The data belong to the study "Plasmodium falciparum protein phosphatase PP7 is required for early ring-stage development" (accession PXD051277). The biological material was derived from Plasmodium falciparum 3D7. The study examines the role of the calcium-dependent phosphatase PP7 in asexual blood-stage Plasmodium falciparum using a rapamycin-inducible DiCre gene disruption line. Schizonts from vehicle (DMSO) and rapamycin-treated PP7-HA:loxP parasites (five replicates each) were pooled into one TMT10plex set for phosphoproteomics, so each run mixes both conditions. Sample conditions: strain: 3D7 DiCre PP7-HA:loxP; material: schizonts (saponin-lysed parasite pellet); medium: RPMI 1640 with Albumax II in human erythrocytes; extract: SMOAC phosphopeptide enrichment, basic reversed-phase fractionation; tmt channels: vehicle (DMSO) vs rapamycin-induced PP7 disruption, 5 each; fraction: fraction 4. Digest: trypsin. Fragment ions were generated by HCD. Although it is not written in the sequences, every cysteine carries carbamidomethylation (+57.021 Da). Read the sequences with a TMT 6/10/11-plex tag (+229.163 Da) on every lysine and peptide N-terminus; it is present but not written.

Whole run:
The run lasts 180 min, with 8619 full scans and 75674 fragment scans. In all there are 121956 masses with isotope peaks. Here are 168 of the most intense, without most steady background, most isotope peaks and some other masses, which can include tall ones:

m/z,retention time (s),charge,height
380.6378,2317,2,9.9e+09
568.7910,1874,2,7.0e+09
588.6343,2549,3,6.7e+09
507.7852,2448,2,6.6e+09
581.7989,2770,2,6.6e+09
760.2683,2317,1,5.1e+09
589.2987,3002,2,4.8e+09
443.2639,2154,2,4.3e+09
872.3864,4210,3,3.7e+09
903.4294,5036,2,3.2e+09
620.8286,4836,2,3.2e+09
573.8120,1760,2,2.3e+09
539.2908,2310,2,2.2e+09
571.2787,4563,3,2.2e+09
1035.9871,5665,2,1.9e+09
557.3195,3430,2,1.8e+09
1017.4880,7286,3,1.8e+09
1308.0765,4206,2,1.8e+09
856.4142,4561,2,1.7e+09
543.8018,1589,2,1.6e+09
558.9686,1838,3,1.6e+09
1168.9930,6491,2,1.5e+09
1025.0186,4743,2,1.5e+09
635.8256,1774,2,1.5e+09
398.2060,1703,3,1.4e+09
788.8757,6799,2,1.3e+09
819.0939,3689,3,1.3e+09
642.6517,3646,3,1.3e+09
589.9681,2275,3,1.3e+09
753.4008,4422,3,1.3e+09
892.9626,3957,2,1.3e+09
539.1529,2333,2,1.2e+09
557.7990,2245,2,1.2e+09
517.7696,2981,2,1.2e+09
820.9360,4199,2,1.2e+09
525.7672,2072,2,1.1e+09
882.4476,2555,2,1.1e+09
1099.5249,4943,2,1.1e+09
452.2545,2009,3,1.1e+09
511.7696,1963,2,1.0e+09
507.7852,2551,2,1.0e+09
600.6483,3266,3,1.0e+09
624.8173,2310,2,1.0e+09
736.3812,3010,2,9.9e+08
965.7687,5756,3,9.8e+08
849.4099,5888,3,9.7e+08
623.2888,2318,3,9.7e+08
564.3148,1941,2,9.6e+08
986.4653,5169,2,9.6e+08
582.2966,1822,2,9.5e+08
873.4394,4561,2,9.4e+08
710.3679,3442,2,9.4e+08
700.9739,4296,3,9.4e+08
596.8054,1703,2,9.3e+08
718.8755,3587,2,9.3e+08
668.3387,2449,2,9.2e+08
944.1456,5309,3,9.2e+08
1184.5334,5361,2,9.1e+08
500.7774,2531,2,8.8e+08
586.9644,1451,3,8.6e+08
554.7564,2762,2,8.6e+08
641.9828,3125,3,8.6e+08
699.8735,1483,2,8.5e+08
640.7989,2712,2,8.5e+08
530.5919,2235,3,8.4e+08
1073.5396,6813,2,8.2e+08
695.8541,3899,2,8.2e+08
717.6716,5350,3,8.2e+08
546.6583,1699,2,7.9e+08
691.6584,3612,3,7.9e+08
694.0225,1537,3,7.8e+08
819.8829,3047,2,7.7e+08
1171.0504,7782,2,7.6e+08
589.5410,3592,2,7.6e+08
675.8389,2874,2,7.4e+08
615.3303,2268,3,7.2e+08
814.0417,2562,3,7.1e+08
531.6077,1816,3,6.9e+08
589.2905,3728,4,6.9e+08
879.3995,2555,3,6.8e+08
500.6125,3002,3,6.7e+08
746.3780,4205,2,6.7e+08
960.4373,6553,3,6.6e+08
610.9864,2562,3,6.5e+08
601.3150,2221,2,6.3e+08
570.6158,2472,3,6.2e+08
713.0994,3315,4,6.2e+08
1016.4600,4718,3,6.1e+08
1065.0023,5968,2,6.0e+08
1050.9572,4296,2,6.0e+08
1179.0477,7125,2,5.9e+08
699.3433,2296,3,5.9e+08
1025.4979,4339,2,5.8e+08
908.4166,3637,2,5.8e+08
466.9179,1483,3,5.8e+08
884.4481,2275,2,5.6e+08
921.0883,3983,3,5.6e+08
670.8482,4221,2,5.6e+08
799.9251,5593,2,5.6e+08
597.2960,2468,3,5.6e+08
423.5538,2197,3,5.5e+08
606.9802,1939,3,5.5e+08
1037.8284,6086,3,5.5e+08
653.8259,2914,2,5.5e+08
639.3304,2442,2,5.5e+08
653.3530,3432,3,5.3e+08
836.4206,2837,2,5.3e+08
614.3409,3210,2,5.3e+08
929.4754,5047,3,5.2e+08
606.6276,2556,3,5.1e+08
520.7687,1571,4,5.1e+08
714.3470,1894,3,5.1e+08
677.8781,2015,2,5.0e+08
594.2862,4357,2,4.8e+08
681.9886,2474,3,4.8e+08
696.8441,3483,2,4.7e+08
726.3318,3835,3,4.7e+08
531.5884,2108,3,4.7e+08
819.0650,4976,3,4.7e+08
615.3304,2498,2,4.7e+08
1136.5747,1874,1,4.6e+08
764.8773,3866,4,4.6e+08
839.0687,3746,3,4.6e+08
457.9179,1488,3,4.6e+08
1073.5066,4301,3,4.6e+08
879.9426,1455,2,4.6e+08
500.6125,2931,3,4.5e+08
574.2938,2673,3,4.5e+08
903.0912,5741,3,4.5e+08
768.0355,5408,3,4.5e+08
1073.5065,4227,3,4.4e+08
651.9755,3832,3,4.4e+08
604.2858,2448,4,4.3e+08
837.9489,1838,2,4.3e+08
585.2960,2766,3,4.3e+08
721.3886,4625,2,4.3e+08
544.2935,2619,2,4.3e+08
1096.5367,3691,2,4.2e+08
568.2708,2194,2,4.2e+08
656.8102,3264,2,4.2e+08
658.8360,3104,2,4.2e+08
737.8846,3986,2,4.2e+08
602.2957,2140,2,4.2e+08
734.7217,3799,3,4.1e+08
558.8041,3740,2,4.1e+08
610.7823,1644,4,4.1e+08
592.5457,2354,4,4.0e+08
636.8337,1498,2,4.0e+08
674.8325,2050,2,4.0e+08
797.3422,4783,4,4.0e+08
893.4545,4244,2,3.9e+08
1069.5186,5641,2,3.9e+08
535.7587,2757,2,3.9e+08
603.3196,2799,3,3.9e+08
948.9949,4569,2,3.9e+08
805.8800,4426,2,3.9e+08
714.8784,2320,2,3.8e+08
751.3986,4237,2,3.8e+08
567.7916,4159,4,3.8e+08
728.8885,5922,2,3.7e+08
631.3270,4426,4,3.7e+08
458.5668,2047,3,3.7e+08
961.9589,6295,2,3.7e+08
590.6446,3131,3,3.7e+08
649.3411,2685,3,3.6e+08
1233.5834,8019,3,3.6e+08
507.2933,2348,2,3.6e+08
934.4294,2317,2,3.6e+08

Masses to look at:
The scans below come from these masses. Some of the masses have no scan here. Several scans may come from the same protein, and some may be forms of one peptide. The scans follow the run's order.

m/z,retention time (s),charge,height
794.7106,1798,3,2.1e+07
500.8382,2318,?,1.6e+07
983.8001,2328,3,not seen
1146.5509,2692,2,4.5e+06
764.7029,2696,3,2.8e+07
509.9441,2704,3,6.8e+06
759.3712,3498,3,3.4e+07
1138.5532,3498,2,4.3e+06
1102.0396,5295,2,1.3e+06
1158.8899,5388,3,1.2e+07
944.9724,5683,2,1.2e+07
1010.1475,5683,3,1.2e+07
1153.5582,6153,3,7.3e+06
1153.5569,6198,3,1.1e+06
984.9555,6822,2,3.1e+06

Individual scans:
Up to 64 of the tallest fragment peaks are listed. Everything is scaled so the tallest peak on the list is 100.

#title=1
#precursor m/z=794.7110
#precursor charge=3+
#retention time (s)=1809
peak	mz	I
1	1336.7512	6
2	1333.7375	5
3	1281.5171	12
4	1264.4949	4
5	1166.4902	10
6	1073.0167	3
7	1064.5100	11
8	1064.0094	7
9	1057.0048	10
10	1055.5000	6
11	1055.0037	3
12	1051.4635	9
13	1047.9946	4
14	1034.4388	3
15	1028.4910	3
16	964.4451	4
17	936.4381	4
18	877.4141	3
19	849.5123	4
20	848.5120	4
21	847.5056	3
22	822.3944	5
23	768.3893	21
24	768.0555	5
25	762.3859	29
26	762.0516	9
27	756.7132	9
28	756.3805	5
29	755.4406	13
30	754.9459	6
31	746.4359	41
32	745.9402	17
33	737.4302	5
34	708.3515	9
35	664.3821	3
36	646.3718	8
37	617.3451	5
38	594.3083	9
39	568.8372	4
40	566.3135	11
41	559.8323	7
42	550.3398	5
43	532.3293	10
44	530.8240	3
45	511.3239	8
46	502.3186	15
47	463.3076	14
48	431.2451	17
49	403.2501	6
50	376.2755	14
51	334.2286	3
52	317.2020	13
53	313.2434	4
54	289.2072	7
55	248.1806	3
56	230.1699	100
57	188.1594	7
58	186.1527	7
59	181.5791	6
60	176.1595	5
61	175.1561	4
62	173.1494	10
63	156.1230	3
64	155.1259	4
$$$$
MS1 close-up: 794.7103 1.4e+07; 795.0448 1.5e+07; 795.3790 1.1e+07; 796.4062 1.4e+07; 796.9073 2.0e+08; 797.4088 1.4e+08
Likeliest peptide: SNYNNNDDDKNS[Phospho]SK (firm, 98%)
Peak annotations: {"cleaved tag": 230.1699, "b2": 431.2451, "y5-H3PO4(2+)": 502.3186, "y1": 376.2755, "y2": 463.3076, "b1": 317.2020, "b9": 1281.5171, "a3": 566.3135, "b8": 1166.4902, "y3-H3PO4": 532.3293, "b3": 594.3083, "parent-H3PO4(3+)": 762.0516, "b7": 1051.4635, "b4": 708.3515, "y4-H3PO4": 646.3718, "y6-H3PO4(2+)": 559.8323, "a1": 289.2072, "a2": 403.2501, "b5": 822.3944, "y7-H3PO4(2+)": 617.3451, "b6": 936.4381, "b9-NH3": 1264.4949, "b7-NH3": 1034.4388}

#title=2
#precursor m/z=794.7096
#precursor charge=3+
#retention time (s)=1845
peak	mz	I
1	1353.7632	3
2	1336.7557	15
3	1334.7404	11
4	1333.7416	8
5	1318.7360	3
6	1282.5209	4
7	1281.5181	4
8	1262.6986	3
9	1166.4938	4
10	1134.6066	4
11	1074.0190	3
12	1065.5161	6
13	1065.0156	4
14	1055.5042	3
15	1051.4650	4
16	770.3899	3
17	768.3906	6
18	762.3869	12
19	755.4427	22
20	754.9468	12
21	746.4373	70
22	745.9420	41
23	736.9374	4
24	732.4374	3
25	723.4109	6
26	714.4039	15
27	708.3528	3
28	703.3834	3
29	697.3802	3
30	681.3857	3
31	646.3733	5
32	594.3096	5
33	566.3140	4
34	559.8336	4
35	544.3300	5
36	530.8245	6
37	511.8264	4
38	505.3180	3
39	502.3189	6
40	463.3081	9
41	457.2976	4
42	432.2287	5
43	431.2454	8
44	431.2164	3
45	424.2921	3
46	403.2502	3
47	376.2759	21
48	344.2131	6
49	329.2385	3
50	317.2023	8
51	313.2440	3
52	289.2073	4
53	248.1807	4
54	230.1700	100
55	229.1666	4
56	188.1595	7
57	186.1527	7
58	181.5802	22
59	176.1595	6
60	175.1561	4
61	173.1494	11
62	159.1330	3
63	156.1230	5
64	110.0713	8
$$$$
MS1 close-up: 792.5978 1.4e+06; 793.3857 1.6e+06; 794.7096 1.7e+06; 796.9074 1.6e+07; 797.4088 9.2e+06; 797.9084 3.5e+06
Same precursor as scan 1. Shared peaks include that scan's b2, b3, b4, b7, b8, b9, y1 and y2.
Likeliest peptide: SNYNNNDDDKNS[Phospho]SK (good, 95%)
Peak annotations: {"cleaved tag": 230.1700, "y1": 376.2759, "y2": 463.3081, "b2": 431.2454, "b1": 317.2023, "y5-H3PO4(2+)": 502.3189, "y4-H3PO4": 646.3733, "b3": 594.3096, "a1": 289.2073, "b7": 1051.4650, "a3": 566.3140, "b9 M+1": 1282.5209, "y6-H3PO4(2+)": 559.8336, "b8": 1166.4938, "b9": 1281.5181, "b4": 708.3528, "a2": 403.2502}

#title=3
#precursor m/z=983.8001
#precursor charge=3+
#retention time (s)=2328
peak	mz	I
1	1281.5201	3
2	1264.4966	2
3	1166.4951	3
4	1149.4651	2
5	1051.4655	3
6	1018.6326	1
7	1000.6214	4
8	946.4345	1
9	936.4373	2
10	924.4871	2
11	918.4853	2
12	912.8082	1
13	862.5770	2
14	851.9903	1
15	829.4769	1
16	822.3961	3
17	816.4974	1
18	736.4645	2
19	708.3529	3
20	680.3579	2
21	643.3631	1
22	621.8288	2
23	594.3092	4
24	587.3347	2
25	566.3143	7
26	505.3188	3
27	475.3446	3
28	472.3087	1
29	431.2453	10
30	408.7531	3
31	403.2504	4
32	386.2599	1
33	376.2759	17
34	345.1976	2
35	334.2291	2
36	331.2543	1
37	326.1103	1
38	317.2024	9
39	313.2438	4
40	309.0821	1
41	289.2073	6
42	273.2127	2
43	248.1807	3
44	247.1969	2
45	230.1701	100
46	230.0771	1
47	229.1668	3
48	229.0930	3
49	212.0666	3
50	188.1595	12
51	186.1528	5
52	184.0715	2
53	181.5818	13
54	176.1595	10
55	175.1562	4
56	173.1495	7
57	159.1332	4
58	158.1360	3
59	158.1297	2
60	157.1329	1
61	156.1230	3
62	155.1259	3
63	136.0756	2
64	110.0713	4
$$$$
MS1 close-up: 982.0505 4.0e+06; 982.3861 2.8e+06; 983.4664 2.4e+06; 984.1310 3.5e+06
Likeliest peptide: SNYNNNDDDKNS[Phospho]S[Phospho]KEK with an M+1 precursor (firm, 99%)
Peak annotations: {"cleaved tag": 230.1701, "y1": 376.2759, "b2": 431.2453, "b1": 317.2024, "a3": 566.3143, "a1": 289.2073, "a2": 403.2504, "b3": 594.3092, "b4": 708.3529, "b5": 822.3961, "b9": 1281.5201, "y2": 505.3188, "b7": 1051.4655, "b8": 1166.4951, "b9-NH3": 1264.4966, "b6": 936.4373, "imm Y": 136.0756, "y3": 862.5770, "b8-NH3": 1149.4651, "a4": 680.3579, "internal-DKN": 587.3347}

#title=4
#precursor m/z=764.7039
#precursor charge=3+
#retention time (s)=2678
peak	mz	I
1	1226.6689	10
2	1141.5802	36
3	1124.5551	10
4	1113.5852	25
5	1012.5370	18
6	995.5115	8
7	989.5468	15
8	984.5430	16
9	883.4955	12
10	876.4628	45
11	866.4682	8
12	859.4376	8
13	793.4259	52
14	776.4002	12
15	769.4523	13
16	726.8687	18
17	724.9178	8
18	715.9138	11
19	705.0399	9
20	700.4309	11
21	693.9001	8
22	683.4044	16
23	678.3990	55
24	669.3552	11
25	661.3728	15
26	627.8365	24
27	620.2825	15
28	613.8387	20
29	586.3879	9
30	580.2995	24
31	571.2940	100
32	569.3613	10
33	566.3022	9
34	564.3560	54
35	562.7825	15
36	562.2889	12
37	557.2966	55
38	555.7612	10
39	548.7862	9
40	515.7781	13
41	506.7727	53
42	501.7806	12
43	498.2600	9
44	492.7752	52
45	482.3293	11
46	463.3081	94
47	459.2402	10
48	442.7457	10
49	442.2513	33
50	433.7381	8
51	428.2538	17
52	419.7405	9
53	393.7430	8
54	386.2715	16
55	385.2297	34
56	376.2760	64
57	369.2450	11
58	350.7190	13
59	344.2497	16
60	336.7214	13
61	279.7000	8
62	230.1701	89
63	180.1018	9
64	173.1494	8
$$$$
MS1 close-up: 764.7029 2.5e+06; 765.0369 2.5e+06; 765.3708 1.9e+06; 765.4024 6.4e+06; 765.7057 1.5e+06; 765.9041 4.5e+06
Likeliest peptide: RLSNS[Phospho]NEELM[Oxidation]DNTSK (firm, 99%)
Peak annotations: {"b8-H3PO4(2+)": 571.2940, "y2": 463.3081, "cleaved tag": 230.1701, "y1": 376.2760, "y4": 678.3990, "y3": 564.3560, "b7-H3PO4(2+)": 506.7727, "y5": 793.4259, "y6-CH4SO": 876.4628, "b8-H3PO4": 1141.5802, "b5-H3PO4(2+)": 385.2297, "b6-H3PO4(2+)": 442.2513, "b9-H3PO4(2+)": 627.8365, "b7-H3PO4": 1012.5370, "b4-NH3": 683.4044, "b1": 386.2715, "y7-CH4SO": 989.5468, "b8(2+)": 620.2825, "y4-NH3": 661.3728, "b5-H3PO4": 769.4523, "b4(2+)": 350.7190, "b6-H3PO4": 883.4955, "y5-NH3": 776.4002, "b4": 700.4309, "b2-NH3": 482.3293, "b3-NH3": 569.3613, "b7(2+)": 555.7612, "b3": 586.3879}

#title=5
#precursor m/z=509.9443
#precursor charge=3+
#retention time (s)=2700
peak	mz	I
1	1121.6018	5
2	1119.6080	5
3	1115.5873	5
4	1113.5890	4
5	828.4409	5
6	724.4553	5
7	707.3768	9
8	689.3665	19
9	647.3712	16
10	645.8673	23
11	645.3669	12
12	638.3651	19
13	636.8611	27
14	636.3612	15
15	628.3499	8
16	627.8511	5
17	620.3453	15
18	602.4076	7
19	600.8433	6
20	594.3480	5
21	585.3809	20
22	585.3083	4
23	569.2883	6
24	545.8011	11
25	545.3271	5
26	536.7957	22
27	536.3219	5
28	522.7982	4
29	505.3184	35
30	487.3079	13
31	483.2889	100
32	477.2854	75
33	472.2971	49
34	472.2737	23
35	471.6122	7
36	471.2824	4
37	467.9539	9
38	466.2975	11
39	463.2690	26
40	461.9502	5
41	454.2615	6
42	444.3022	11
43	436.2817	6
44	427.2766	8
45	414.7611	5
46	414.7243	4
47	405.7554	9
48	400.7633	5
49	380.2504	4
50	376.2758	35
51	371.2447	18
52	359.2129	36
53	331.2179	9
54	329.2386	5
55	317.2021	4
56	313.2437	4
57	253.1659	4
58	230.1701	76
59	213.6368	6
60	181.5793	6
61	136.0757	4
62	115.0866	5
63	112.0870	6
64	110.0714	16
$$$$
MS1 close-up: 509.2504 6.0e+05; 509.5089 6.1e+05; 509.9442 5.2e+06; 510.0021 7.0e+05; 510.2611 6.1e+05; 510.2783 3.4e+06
Likeliest peptide: EIIRS[Phospho]DEK (firm, 99%)
Peak annotations: {"cleaved tag": 230.1701, "parent-H3PO4(3+)": 477.2854, "b2": 472.2971, "b1": 359.2129, "y2": 505.3184, "y1": 376.2758, "b6-H3PO4(2+)": 463.2690, "b3": 585.3809, "y4-H3PO4": 689.3665, "b4(2+)": 371.2447, "y3": 620.3453, "y2-H2O": 487.3079, "a2": 444.3022, "a1": 331.2179, "b5-H3PO4(2+)": 405.7554, "imm R-NH3": 112.0870, "b4-NH3": 724.4553, "y7-H3PO4(2+)": 536.3219, "y2(2+)": 253.1659, "y7(2+)": 585.3083}

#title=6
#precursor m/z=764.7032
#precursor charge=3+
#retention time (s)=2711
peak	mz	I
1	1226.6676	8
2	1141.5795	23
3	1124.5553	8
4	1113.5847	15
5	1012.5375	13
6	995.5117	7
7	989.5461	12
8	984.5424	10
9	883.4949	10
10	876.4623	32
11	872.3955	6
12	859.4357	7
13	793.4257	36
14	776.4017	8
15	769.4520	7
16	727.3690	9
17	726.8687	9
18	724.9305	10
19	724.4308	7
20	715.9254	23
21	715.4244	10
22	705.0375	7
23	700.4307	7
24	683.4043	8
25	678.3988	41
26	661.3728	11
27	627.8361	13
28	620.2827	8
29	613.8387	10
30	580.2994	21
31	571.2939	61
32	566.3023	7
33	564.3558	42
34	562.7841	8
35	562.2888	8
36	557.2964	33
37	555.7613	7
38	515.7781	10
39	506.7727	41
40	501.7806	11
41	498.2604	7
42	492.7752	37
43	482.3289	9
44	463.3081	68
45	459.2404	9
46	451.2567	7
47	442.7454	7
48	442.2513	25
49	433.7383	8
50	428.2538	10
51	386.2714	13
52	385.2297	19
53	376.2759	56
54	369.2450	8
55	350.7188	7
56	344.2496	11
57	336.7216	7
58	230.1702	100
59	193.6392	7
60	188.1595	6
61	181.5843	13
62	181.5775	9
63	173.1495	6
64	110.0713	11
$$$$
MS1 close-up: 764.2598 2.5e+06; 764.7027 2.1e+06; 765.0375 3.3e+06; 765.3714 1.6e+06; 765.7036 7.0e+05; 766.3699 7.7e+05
The same precursor as scan 4. The peaks in common include scan 4's b4(2+), b7(2+), b8(2+), y1, y2, y3, y4 and y5.
Likeliest peptide: RLSNS[Phospho]NEELM[Oxidation]DNTSK (firm, 99%)
Peak annotations: {"cleaved tag": 230.1702, "y2": 463.3081, "b8-H3PO4(2+)": 571.2939, "y1": 376.2759, "y3": 564.3558, "b7-H3PO4(2+)": 506.7727, "y4": 678.3988, "y5": 793.4257, "y6-CH4SO": 876.4623, "b6-H3PO4(2+)": 442.2513, "b8-H3PO4": 1141.5795, "b5-H3PO4(2+)": 385.2297, "b9-H3PO4(2+)": 627.8361, "b7-H3PO4": 1012.5375, "b1": 386.2714, "y7-CH4SO": 989.5461, "y4-NH3": 661.3728, "b6-H3PO4": 883.4949, "b2-NH3": 482.3289, "b4-NH3": 683.4043, "y5-NH3": 776.4017, "b8(2+)": 620.2827, "b1(2+)": 193.6392, "b5-H3PO4": 769.4520, "b7(2+)": 555.7613, "b4(2+)": 350.7188, "b4": 700.4307}

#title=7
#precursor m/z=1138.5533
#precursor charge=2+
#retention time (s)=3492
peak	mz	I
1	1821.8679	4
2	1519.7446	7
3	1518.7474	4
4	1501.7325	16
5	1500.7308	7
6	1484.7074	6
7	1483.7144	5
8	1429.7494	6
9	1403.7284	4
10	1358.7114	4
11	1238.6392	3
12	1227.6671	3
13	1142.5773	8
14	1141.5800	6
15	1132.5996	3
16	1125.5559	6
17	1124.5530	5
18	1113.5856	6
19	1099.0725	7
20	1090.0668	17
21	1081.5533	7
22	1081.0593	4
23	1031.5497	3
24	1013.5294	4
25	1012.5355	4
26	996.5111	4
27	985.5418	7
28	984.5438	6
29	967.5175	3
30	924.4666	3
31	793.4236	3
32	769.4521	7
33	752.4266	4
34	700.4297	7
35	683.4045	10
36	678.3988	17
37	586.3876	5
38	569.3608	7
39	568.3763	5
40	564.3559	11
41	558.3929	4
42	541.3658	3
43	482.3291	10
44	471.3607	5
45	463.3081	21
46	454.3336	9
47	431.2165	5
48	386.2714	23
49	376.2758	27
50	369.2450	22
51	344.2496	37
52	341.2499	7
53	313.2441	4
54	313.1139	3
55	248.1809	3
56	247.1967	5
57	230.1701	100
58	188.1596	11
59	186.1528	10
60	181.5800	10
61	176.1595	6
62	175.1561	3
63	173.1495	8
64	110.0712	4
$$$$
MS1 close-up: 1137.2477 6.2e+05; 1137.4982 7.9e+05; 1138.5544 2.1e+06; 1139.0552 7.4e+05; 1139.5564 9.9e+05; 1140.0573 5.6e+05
Against scan 6, this peptide measures about 16.00 Da lighter. Recurring here: that scan's b1, b4, y1, y2, y3, y4 and y5.
Likeliest peptide: RLSNS[Phospho]NEELMDNTSK (firm, 99%)
Peak annotations: {"cleaved tag": 230.1701, "y1": 376.2758, "b1": 386.2714, "y2": 463.3081, "y4": 678.3988, "y3": 564.3559, "b2-NH3": 482.3291, "b4-NH3": 683.4045, "b8-H3PO4 M+1": 1142.5773, "b11-H3PO4": 1500.7308, "b3-NH3": 569.3608, "b5-H3PO4": 769.4521, "b4": 700.4297, "b8-H3PO4": 1141.5800, "b3": 586.3876, "a2": 471.3607, "b3-H2O": 568.3763, "b7-H3PO4": 1012.5355, "a3": 558.3929, "y5": 793.4236, "y6": 924.4666}

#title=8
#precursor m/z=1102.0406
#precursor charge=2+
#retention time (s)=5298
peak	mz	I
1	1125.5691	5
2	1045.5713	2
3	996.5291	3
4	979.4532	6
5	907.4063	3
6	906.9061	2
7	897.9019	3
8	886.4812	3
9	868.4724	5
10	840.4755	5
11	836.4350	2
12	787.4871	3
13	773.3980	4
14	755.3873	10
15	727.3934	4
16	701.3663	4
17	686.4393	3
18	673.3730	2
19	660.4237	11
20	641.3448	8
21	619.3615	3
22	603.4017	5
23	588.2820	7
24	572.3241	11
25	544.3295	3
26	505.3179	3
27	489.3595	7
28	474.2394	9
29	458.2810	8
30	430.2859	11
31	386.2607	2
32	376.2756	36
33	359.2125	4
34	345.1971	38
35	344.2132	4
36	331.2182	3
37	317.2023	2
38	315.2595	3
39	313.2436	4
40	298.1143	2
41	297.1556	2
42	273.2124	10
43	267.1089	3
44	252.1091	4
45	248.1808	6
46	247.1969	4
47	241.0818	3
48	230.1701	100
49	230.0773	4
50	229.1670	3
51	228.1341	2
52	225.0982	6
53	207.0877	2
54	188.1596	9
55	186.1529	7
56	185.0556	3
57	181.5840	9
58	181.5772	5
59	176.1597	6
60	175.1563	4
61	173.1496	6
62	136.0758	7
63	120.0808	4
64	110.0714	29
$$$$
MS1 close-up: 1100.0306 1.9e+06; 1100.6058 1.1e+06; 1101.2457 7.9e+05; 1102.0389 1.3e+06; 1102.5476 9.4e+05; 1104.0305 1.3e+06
Likeliest peptide: DINS[Phospho]NIQEETM[Oxidation]NIK (fair, 65%) / DINSNIQEET[Phospho]M[Oxidation]NIK (speculative, 35%)
The peaks do not settle the modification site.
Peak annotations (first sequence): {"cleaved tag": 230.1701, "b1": 345.1971, "y1": 376.2756, "b3": 572.3241, "a2": 430.2859, "b5-H3PO4": 755.3873, "b2": 458.2810, "b4-H3PO4": 641.3448, "y2": 489.3595, "b6-H3PO4": 868.4724, "y3": 603.4017, "b8-H3PO4": 1125.5691, "b7-H3PO4": 996.5291, "y4-CH4SO": 686.4393, "y5-CH4SO": 787.4871, "a3": 544.3295, "a1": 317.2023, "y7-CH4SO": 1045.5713}

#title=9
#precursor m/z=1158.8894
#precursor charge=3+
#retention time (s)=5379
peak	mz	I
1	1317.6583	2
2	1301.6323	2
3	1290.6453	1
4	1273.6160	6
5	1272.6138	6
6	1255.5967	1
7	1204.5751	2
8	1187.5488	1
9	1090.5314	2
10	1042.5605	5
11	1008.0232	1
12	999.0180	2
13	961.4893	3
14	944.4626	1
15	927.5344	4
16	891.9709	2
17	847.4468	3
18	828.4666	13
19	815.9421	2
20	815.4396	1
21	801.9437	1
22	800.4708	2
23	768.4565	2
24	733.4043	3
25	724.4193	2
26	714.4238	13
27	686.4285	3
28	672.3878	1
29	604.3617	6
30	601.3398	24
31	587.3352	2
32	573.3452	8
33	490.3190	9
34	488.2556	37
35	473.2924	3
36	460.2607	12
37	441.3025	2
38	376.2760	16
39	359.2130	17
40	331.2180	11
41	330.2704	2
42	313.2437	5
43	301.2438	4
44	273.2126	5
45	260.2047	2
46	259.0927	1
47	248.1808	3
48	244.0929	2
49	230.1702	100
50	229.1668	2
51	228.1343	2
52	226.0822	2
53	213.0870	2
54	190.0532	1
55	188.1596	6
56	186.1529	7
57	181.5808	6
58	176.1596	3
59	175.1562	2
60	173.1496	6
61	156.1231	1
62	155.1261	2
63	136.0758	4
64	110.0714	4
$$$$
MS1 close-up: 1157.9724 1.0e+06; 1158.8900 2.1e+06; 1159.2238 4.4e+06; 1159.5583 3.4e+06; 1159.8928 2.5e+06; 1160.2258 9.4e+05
Likeliest peptide: EELLNVDDDKM[Oxidation]S[Phospho]VDINENNENNK (firm, 99%)
Peak annotations: {"cleaved tag": 230.1702, "b2": 488.2556, "b3": 601.3398, "b1": 359.2130, "y1": 376.2760, "b5": 828.4666, "b4": 714.4238, "a2": 460.2607, "a1": 331.2180, "y2": 490.3190, "a3": 573.3452, "y3": 604.3617, "b9 M+1": 1273.6160, "b9": 1272.6138, "b7": 1042.5605, "b6": 927.5344, "a4": 686.4285, "y5": 847.4468, "y4": 733.4043, "y6": 961.4893, "y2-NH3": 473.2924, "a5": 800.4708, "y9": 1317.6583, "b10(2+) M+1": 815.9421, "internal-NE": 244.0929, "y8": 1204.5751, "y7": 1090.5314, "internal-LN": 228.1343, "internal-NE-H2O": 226.0822, "y3-NH3": 587.3352, "y8-NH3": 1187.5488, "y6-NH3": 944.4626, "b9-NH3": 1255.5967, "b10(2+)": 815.4396}

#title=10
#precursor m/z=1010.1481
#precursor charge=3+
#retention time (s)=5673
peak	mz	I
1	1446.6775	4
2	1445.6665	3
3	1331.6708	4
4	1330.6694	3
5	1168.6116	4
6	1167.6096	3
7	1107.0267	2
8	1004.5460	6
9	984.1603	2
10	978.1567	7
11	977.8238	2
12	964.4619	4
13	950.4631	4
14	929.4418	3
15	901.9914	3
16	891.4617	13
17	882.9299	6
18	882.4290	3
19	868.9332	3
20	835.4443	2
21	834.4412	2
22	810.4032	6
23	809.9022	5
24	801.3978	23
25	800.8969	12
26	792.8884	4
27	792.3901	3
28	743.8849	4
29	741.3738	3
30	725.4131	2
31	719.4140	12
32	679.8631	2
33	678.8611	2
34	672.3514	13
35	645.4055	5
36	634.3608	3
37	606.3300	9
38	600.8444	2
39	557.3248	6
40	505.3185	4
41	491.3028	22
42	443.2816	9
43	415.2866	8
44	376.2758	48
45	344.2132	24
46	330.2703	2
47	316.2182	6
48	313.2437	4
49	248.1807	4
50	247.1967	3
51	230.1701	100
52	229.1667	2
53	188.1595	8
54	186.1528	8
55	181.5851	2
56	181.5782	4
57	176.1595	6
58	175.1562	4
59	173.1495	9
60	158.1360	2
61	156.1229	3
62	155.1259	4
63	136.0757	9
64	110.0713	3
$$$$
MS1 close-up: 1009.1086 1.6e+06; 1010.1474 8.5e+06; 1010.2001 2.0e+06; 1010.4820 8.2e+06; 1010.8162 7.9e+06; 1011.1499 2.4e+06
Likeliest peptide: NVNDS[Phospho]KEEEDYYIGDIDDK (firm, 99%)
Peak annotations: {"cleaved tag": 230.1701, "y1": 376.2758, "b1": 344.2132, "y2": 491.3028, "b4": 672.3514, "y6": 891.4617, "y4": 719.4140, "b10-H3PO4(2+)": 800.8969, "imm Y": 136.0757, "y3": 606.3300, "b2": 443.2816, "a2": 415.2866, "a1": 316.2182, "y7": 1004.5460, "b3": 557.3248, "y9 M+1": 1331.6708, "b5-H3PO4": 741.3738, "b11-H3PO4(2+)": 882.4290, "y9": 1330.6694, "y8": 1167.6096, "b8-H3PO4(2+)": 678.8611, "y5": 834.4412}

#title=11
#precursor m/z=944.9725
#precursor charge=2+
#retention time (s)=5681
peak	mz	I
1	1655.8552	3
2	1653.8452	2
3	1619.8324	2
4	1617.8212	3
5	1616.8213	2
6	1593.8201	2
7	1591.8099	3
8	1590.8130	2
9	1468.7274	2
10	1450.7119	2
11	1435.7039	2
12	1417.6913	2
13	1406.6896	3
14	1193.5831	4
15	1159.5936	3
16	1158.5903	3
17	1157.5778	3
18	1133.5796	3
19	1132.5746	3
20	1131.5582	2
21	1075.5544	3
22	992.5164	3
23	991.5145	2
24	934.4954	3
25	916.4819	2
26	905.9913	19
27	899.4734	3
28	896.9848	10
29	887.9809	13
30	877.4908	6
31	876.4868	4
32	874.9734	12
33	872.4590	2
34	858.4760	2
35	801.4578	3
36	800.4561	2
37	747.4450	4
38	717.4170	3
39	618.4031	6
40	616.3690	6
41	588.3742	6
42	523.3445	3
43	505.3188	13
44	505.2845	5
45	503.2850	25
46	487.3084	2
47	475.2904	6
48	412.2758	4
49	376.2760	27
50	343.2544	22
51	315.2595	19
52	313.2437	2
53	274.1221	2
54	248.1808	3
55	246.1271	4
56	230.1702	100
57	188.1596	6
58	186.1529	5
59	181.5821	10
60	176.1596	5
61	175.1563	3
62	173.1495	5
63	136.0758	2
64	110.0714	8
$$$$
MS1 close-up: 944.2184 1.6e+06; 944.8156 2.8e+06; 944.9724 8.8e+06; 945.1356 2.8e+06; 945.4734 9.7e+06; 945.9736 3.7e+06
Likeliest peptide: ICITT[Phospho]DEEIEK (good, 95%)
Peak annotations: {"cleaved tag": 230.1702, "y1": 376.2760, "b2": 503.2850, "b1": 343.2544, "a1": 315.2595, "y2": 505.3188, "a3": 588.3742, "b3": 616.3690, "a2": 475.2904, "y3": 618.4031, "y5": 876.4868, "y4": 747.4450, "b4": 717.4170, "y5-H2O": 858.4760, "y2-H2O": 487.3084, "b5-H3PO4": 800.4561, "y6": 991.5145}

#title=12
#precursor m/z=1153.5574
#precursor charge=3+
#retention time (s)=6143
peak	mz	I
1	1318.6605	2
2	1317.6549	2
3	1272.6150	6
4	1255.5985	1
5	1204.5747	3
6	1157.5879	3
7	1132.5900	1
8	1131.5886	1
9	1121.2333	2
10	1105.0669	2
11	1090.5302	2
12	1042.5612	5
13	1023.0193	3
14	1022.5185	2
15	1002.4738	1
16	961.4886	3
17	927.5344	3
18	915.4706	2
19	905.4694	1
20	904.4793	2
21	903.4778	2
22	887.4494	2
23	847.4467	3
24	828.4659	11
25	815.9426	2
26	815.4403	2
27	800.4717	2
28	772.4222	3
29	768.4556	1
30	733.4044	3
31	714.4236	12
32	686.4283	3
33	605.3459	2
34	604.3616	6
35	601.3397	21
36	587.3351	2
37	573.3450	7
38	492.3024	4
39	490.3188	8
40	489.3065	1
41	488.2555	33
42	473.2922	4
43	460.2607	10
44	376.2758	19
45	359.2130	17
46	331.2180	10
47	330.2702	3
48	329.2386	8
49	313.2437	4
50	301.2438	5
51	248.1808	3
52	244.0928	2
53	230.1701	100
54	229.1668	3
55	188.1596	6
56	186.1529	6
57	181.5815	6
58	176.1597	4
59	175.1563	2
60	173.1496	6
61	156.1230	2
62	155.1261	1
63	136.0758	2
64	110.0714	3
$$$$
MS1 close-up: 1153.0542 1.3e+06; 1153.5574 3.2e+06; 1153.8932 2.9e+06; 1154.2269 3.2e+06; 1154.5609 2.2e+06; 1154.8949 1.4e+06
Relative to scan 9, the neutral mass is about 16.00 Da lighter. The peaks in common include that scan's y2, y3, y4, y5, y6, y7, y8 and y9.
Likeliest peptide: EELLNVDDDKMS[Phospho]VDINENNENNK (firm, 99%)
Peak annotations: {"cleaved tag": 230.1701, "b2": 488.2555, "b3": 601.3397, "y1": 376.2758, "b1": 359.2130, "b4": 714.4236, "b5": 828.4659, "a2": 460.2607, "a1": 331.2180, "y2": 490.3188, "a3": 573.3450, "y3": 604.3616, "b9": 1272.6150, "b7": 1042.5612, "y2-NH3": 473.2922, "b8": 1157.5879, "b14-H3PO4(2+) M+1": 1023.0193, "b6": 927.5344, "y5": 847.4467, "y4": 733.4044, "a4": 686.4283, "y6": 961.4886, "y8": 1204.5747, "b14-H3PO4(2+)": 1022.5185, "internal-NE": 244.0928, "y9 M+1": 1318.6605, "y3-NH3": 587.3351, "b10(2+) M+1": 815.9426, "b12-H3PO4(2+)": 915.4706, "y7": 1090.5302, "a5": 800.4717, "y9": 1317.6549, "b10(2+)": 815.4403, "b9-NH3": 1255.5985, "internal-KM": 489.3065}

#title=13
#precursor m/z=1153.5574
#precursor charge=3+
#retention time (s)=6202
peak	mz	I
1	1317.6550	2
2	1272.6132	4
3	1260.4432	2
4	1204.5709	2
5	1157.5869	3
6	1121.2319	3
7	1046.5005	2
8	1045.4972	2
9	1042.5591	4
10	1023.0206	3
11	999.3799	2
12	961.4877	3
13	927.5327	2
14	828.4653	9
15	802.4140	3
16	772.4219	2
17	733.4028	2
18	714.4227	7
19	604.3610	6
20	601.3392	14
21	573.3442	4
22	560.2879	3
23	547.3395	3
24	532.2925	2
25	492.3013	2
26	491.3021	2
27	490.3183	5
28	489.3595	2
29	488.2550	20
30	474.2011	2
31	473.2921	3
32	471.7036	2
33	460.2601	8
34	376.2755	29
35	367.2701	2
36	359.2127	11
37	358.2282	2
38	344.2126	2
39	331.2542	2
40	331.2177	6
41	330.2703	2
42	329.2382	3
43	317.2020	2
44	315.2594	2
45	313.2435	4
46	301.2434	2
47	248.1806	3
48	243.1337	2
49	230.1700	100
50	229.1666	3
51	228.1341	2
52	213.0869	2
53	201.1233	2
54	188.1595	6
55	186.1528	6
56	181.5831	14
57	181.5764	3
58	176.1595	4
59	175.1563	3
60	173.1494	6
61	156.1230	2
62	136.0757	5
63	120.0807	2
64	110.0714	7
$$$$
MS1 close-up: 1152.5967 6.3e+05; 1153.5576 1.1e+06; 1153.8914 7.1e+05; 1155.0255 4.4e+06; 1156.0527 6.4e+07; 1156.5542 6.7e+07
The same precursor as scan 12. Recurring here: scan 12's b9, y1, y2, y3, y4, y6, y8 and y9.
Likeliest peptide: EELLNVDDDKMS[Phospho]VDINENNENNK (firm, 99%)
Peak annotations: {"cleaved tag": 230.1700, "y1": 376.2755, "b2": 488.2550, "b3": 601.3392, "b1": 359.2127, "b5": 828.4653, "a2": 460.2601, "b4": 714.4227, "a1": 331.2177, "y3": 604.3610, "y2": 490.3183, "b7": 1042.5591, "a3": 573.3442, "b9": 1272.6132, "b8": 1157.5869, "y2-NH3": 473.2921, "y6": 961.4877, "y4": 733.4028, "y9": 1317.6550, "b6": 927.5327, "y8": 1204.5709}

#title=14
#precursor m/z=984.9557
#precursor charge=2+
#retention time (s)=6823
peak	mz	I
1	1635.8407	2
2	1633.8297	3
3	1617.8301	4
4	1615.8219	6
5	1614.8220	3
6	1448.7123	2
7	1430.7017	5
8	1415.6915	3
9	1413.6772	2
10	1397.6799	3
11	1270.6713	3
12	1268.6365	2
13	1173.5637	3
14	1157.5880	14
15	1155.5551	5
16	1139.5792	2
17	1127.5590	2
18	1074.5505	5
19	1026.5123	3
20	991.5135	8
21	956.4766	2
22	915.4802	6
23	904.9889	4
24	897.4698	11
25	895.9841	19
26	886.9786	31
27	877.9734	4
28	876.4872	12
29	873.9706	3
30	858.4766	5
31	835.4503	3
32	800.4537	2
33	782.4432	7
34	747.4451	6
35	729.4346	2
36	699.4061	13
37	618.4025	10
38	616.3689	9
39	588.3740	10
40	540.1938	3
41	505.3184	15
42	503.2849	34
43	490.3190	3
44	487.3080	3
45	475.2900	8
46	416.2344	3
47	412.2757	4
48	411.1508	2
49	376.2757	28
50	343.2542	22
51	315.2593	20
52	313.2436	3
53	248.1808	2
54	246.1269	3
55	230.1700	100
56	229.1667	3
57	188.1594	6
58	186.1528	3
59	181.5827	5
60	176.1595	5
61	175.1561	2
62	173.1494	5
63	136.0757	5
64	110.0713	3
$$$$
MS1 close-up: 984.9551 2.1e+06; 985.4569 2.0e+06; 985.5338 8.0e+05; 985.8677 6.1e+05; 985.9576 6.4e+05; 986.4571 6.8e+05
Relative to scan 11, the neutral mass is about 79.97 Da heavier. Shared peaks include scan 11's b2, b3, y1, y2, y3, y4, y5 and y6.
Likeliest peptide: ICIT[Phospho]T[Phospho]DEEIEK (firm, 99%)
Peak annotations: {"cleaved tag": 230.1700, "b2": 503.2849, "y1": 376.2757, "b1": 343.2542, "a1": 315.2593, "y2": 505.3184, "b4-H3PO4": 699.4061, "y5": 876.4872, "y3": 618.4025, "a3": 588.3740, "b3": 616.3689, "a2": 475.2900, "y6": 991.5135, "y4": 747.4451, "y7-H3PO4": 1074.5505, "y5-H2O": 858.4766, "y2-H2O": 487.3080, "y4-H2O": 729.4346}

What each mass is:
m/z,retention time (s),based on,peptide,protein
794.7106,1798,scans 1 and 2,SNYNNNDDDKNS[Phospho]SK,"WD repeat-containing protein, putative (Q8IJZ5)"
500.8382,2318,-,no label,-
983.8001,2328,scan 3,SNYNNNDDDKNS[Phospho]S[Phospho]KEK with an M+1 precursor,"WD repeat-containing protein, putative (Q8IJZ5)"
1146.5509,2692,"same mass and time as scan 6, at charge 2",RLSNS[Phospho]NEELM[Oxidation]DNTSK,"WD repeat-containing protein, putative (Q8IJZ5)"
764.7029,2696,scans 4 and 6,RLSNS[Phospho]NEELM[Oxidation]DNTSK,"WD repeat-containing protein, putative (Q8IJZ5)"
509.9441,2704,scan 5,EIIRS[Phospho]DEK,"WD repeat-containing protein, putative (Q8IJZ5)"
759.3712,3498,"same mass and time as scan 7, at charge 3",RLSNS[Phospho]NEELMDNTSK,"WD repeat-containing protein, putative (Q8IJZ5)"
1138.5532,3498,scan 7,RLSNS[Phospho]NEELMDNTSK,"WD repeat-containing protein, putative (Q8IJZ5)"
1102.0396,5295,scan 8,DINS[Phospho]NIQEETM[Oxidation]NIK (site uncertain),"WD repeat-containing protein, putative (Q8IJZ5)"
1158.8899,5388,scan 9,EELLNVDDDKM[Oxidation]S[Phospho]VDINENNENNK,"WD repeat-containing protein, putative (Q8IJZ5)"
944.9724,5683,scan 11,ICITT[Phospho]DEEIEK,"WD repeat-containing protein, putative (Q8IJZ5)"
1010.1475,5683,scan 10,NVNDS[Phospho]KEEEDYYIGDIDDK,"WD repeat-containing protein, putative (Q8IJZ5)"
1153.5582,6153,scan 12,EELLNVDDDKMS[Phospho]VDINENNENNK,"WD repeat-containing protein, putative (Q8IJZ5)"
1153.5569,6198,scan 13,EELLNVDDDKMS[Phospho]VDINENNENNK,"WD repeat-containing protein, putative (Q8IJZ5)"
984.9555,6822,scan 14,ICIT[Phospho]T[Phospho]DEEIEK,"WD repeat-containing protein, putative (Q8IJZ5)"

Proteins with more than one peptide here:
- Scans 1, 2, 3, 4, 5, 6, 7, 8, 9, 10, 11, 12, 13 and 14: 8 peptides of WD repeat-containing protein, putative (PF3D7_1004200, Q8IJZ5). These scans cover residues 104-126, 337-355, 418-431, 912-926, 1292-1302, 2063-2078 and 2092-2099 of its 3013 residues.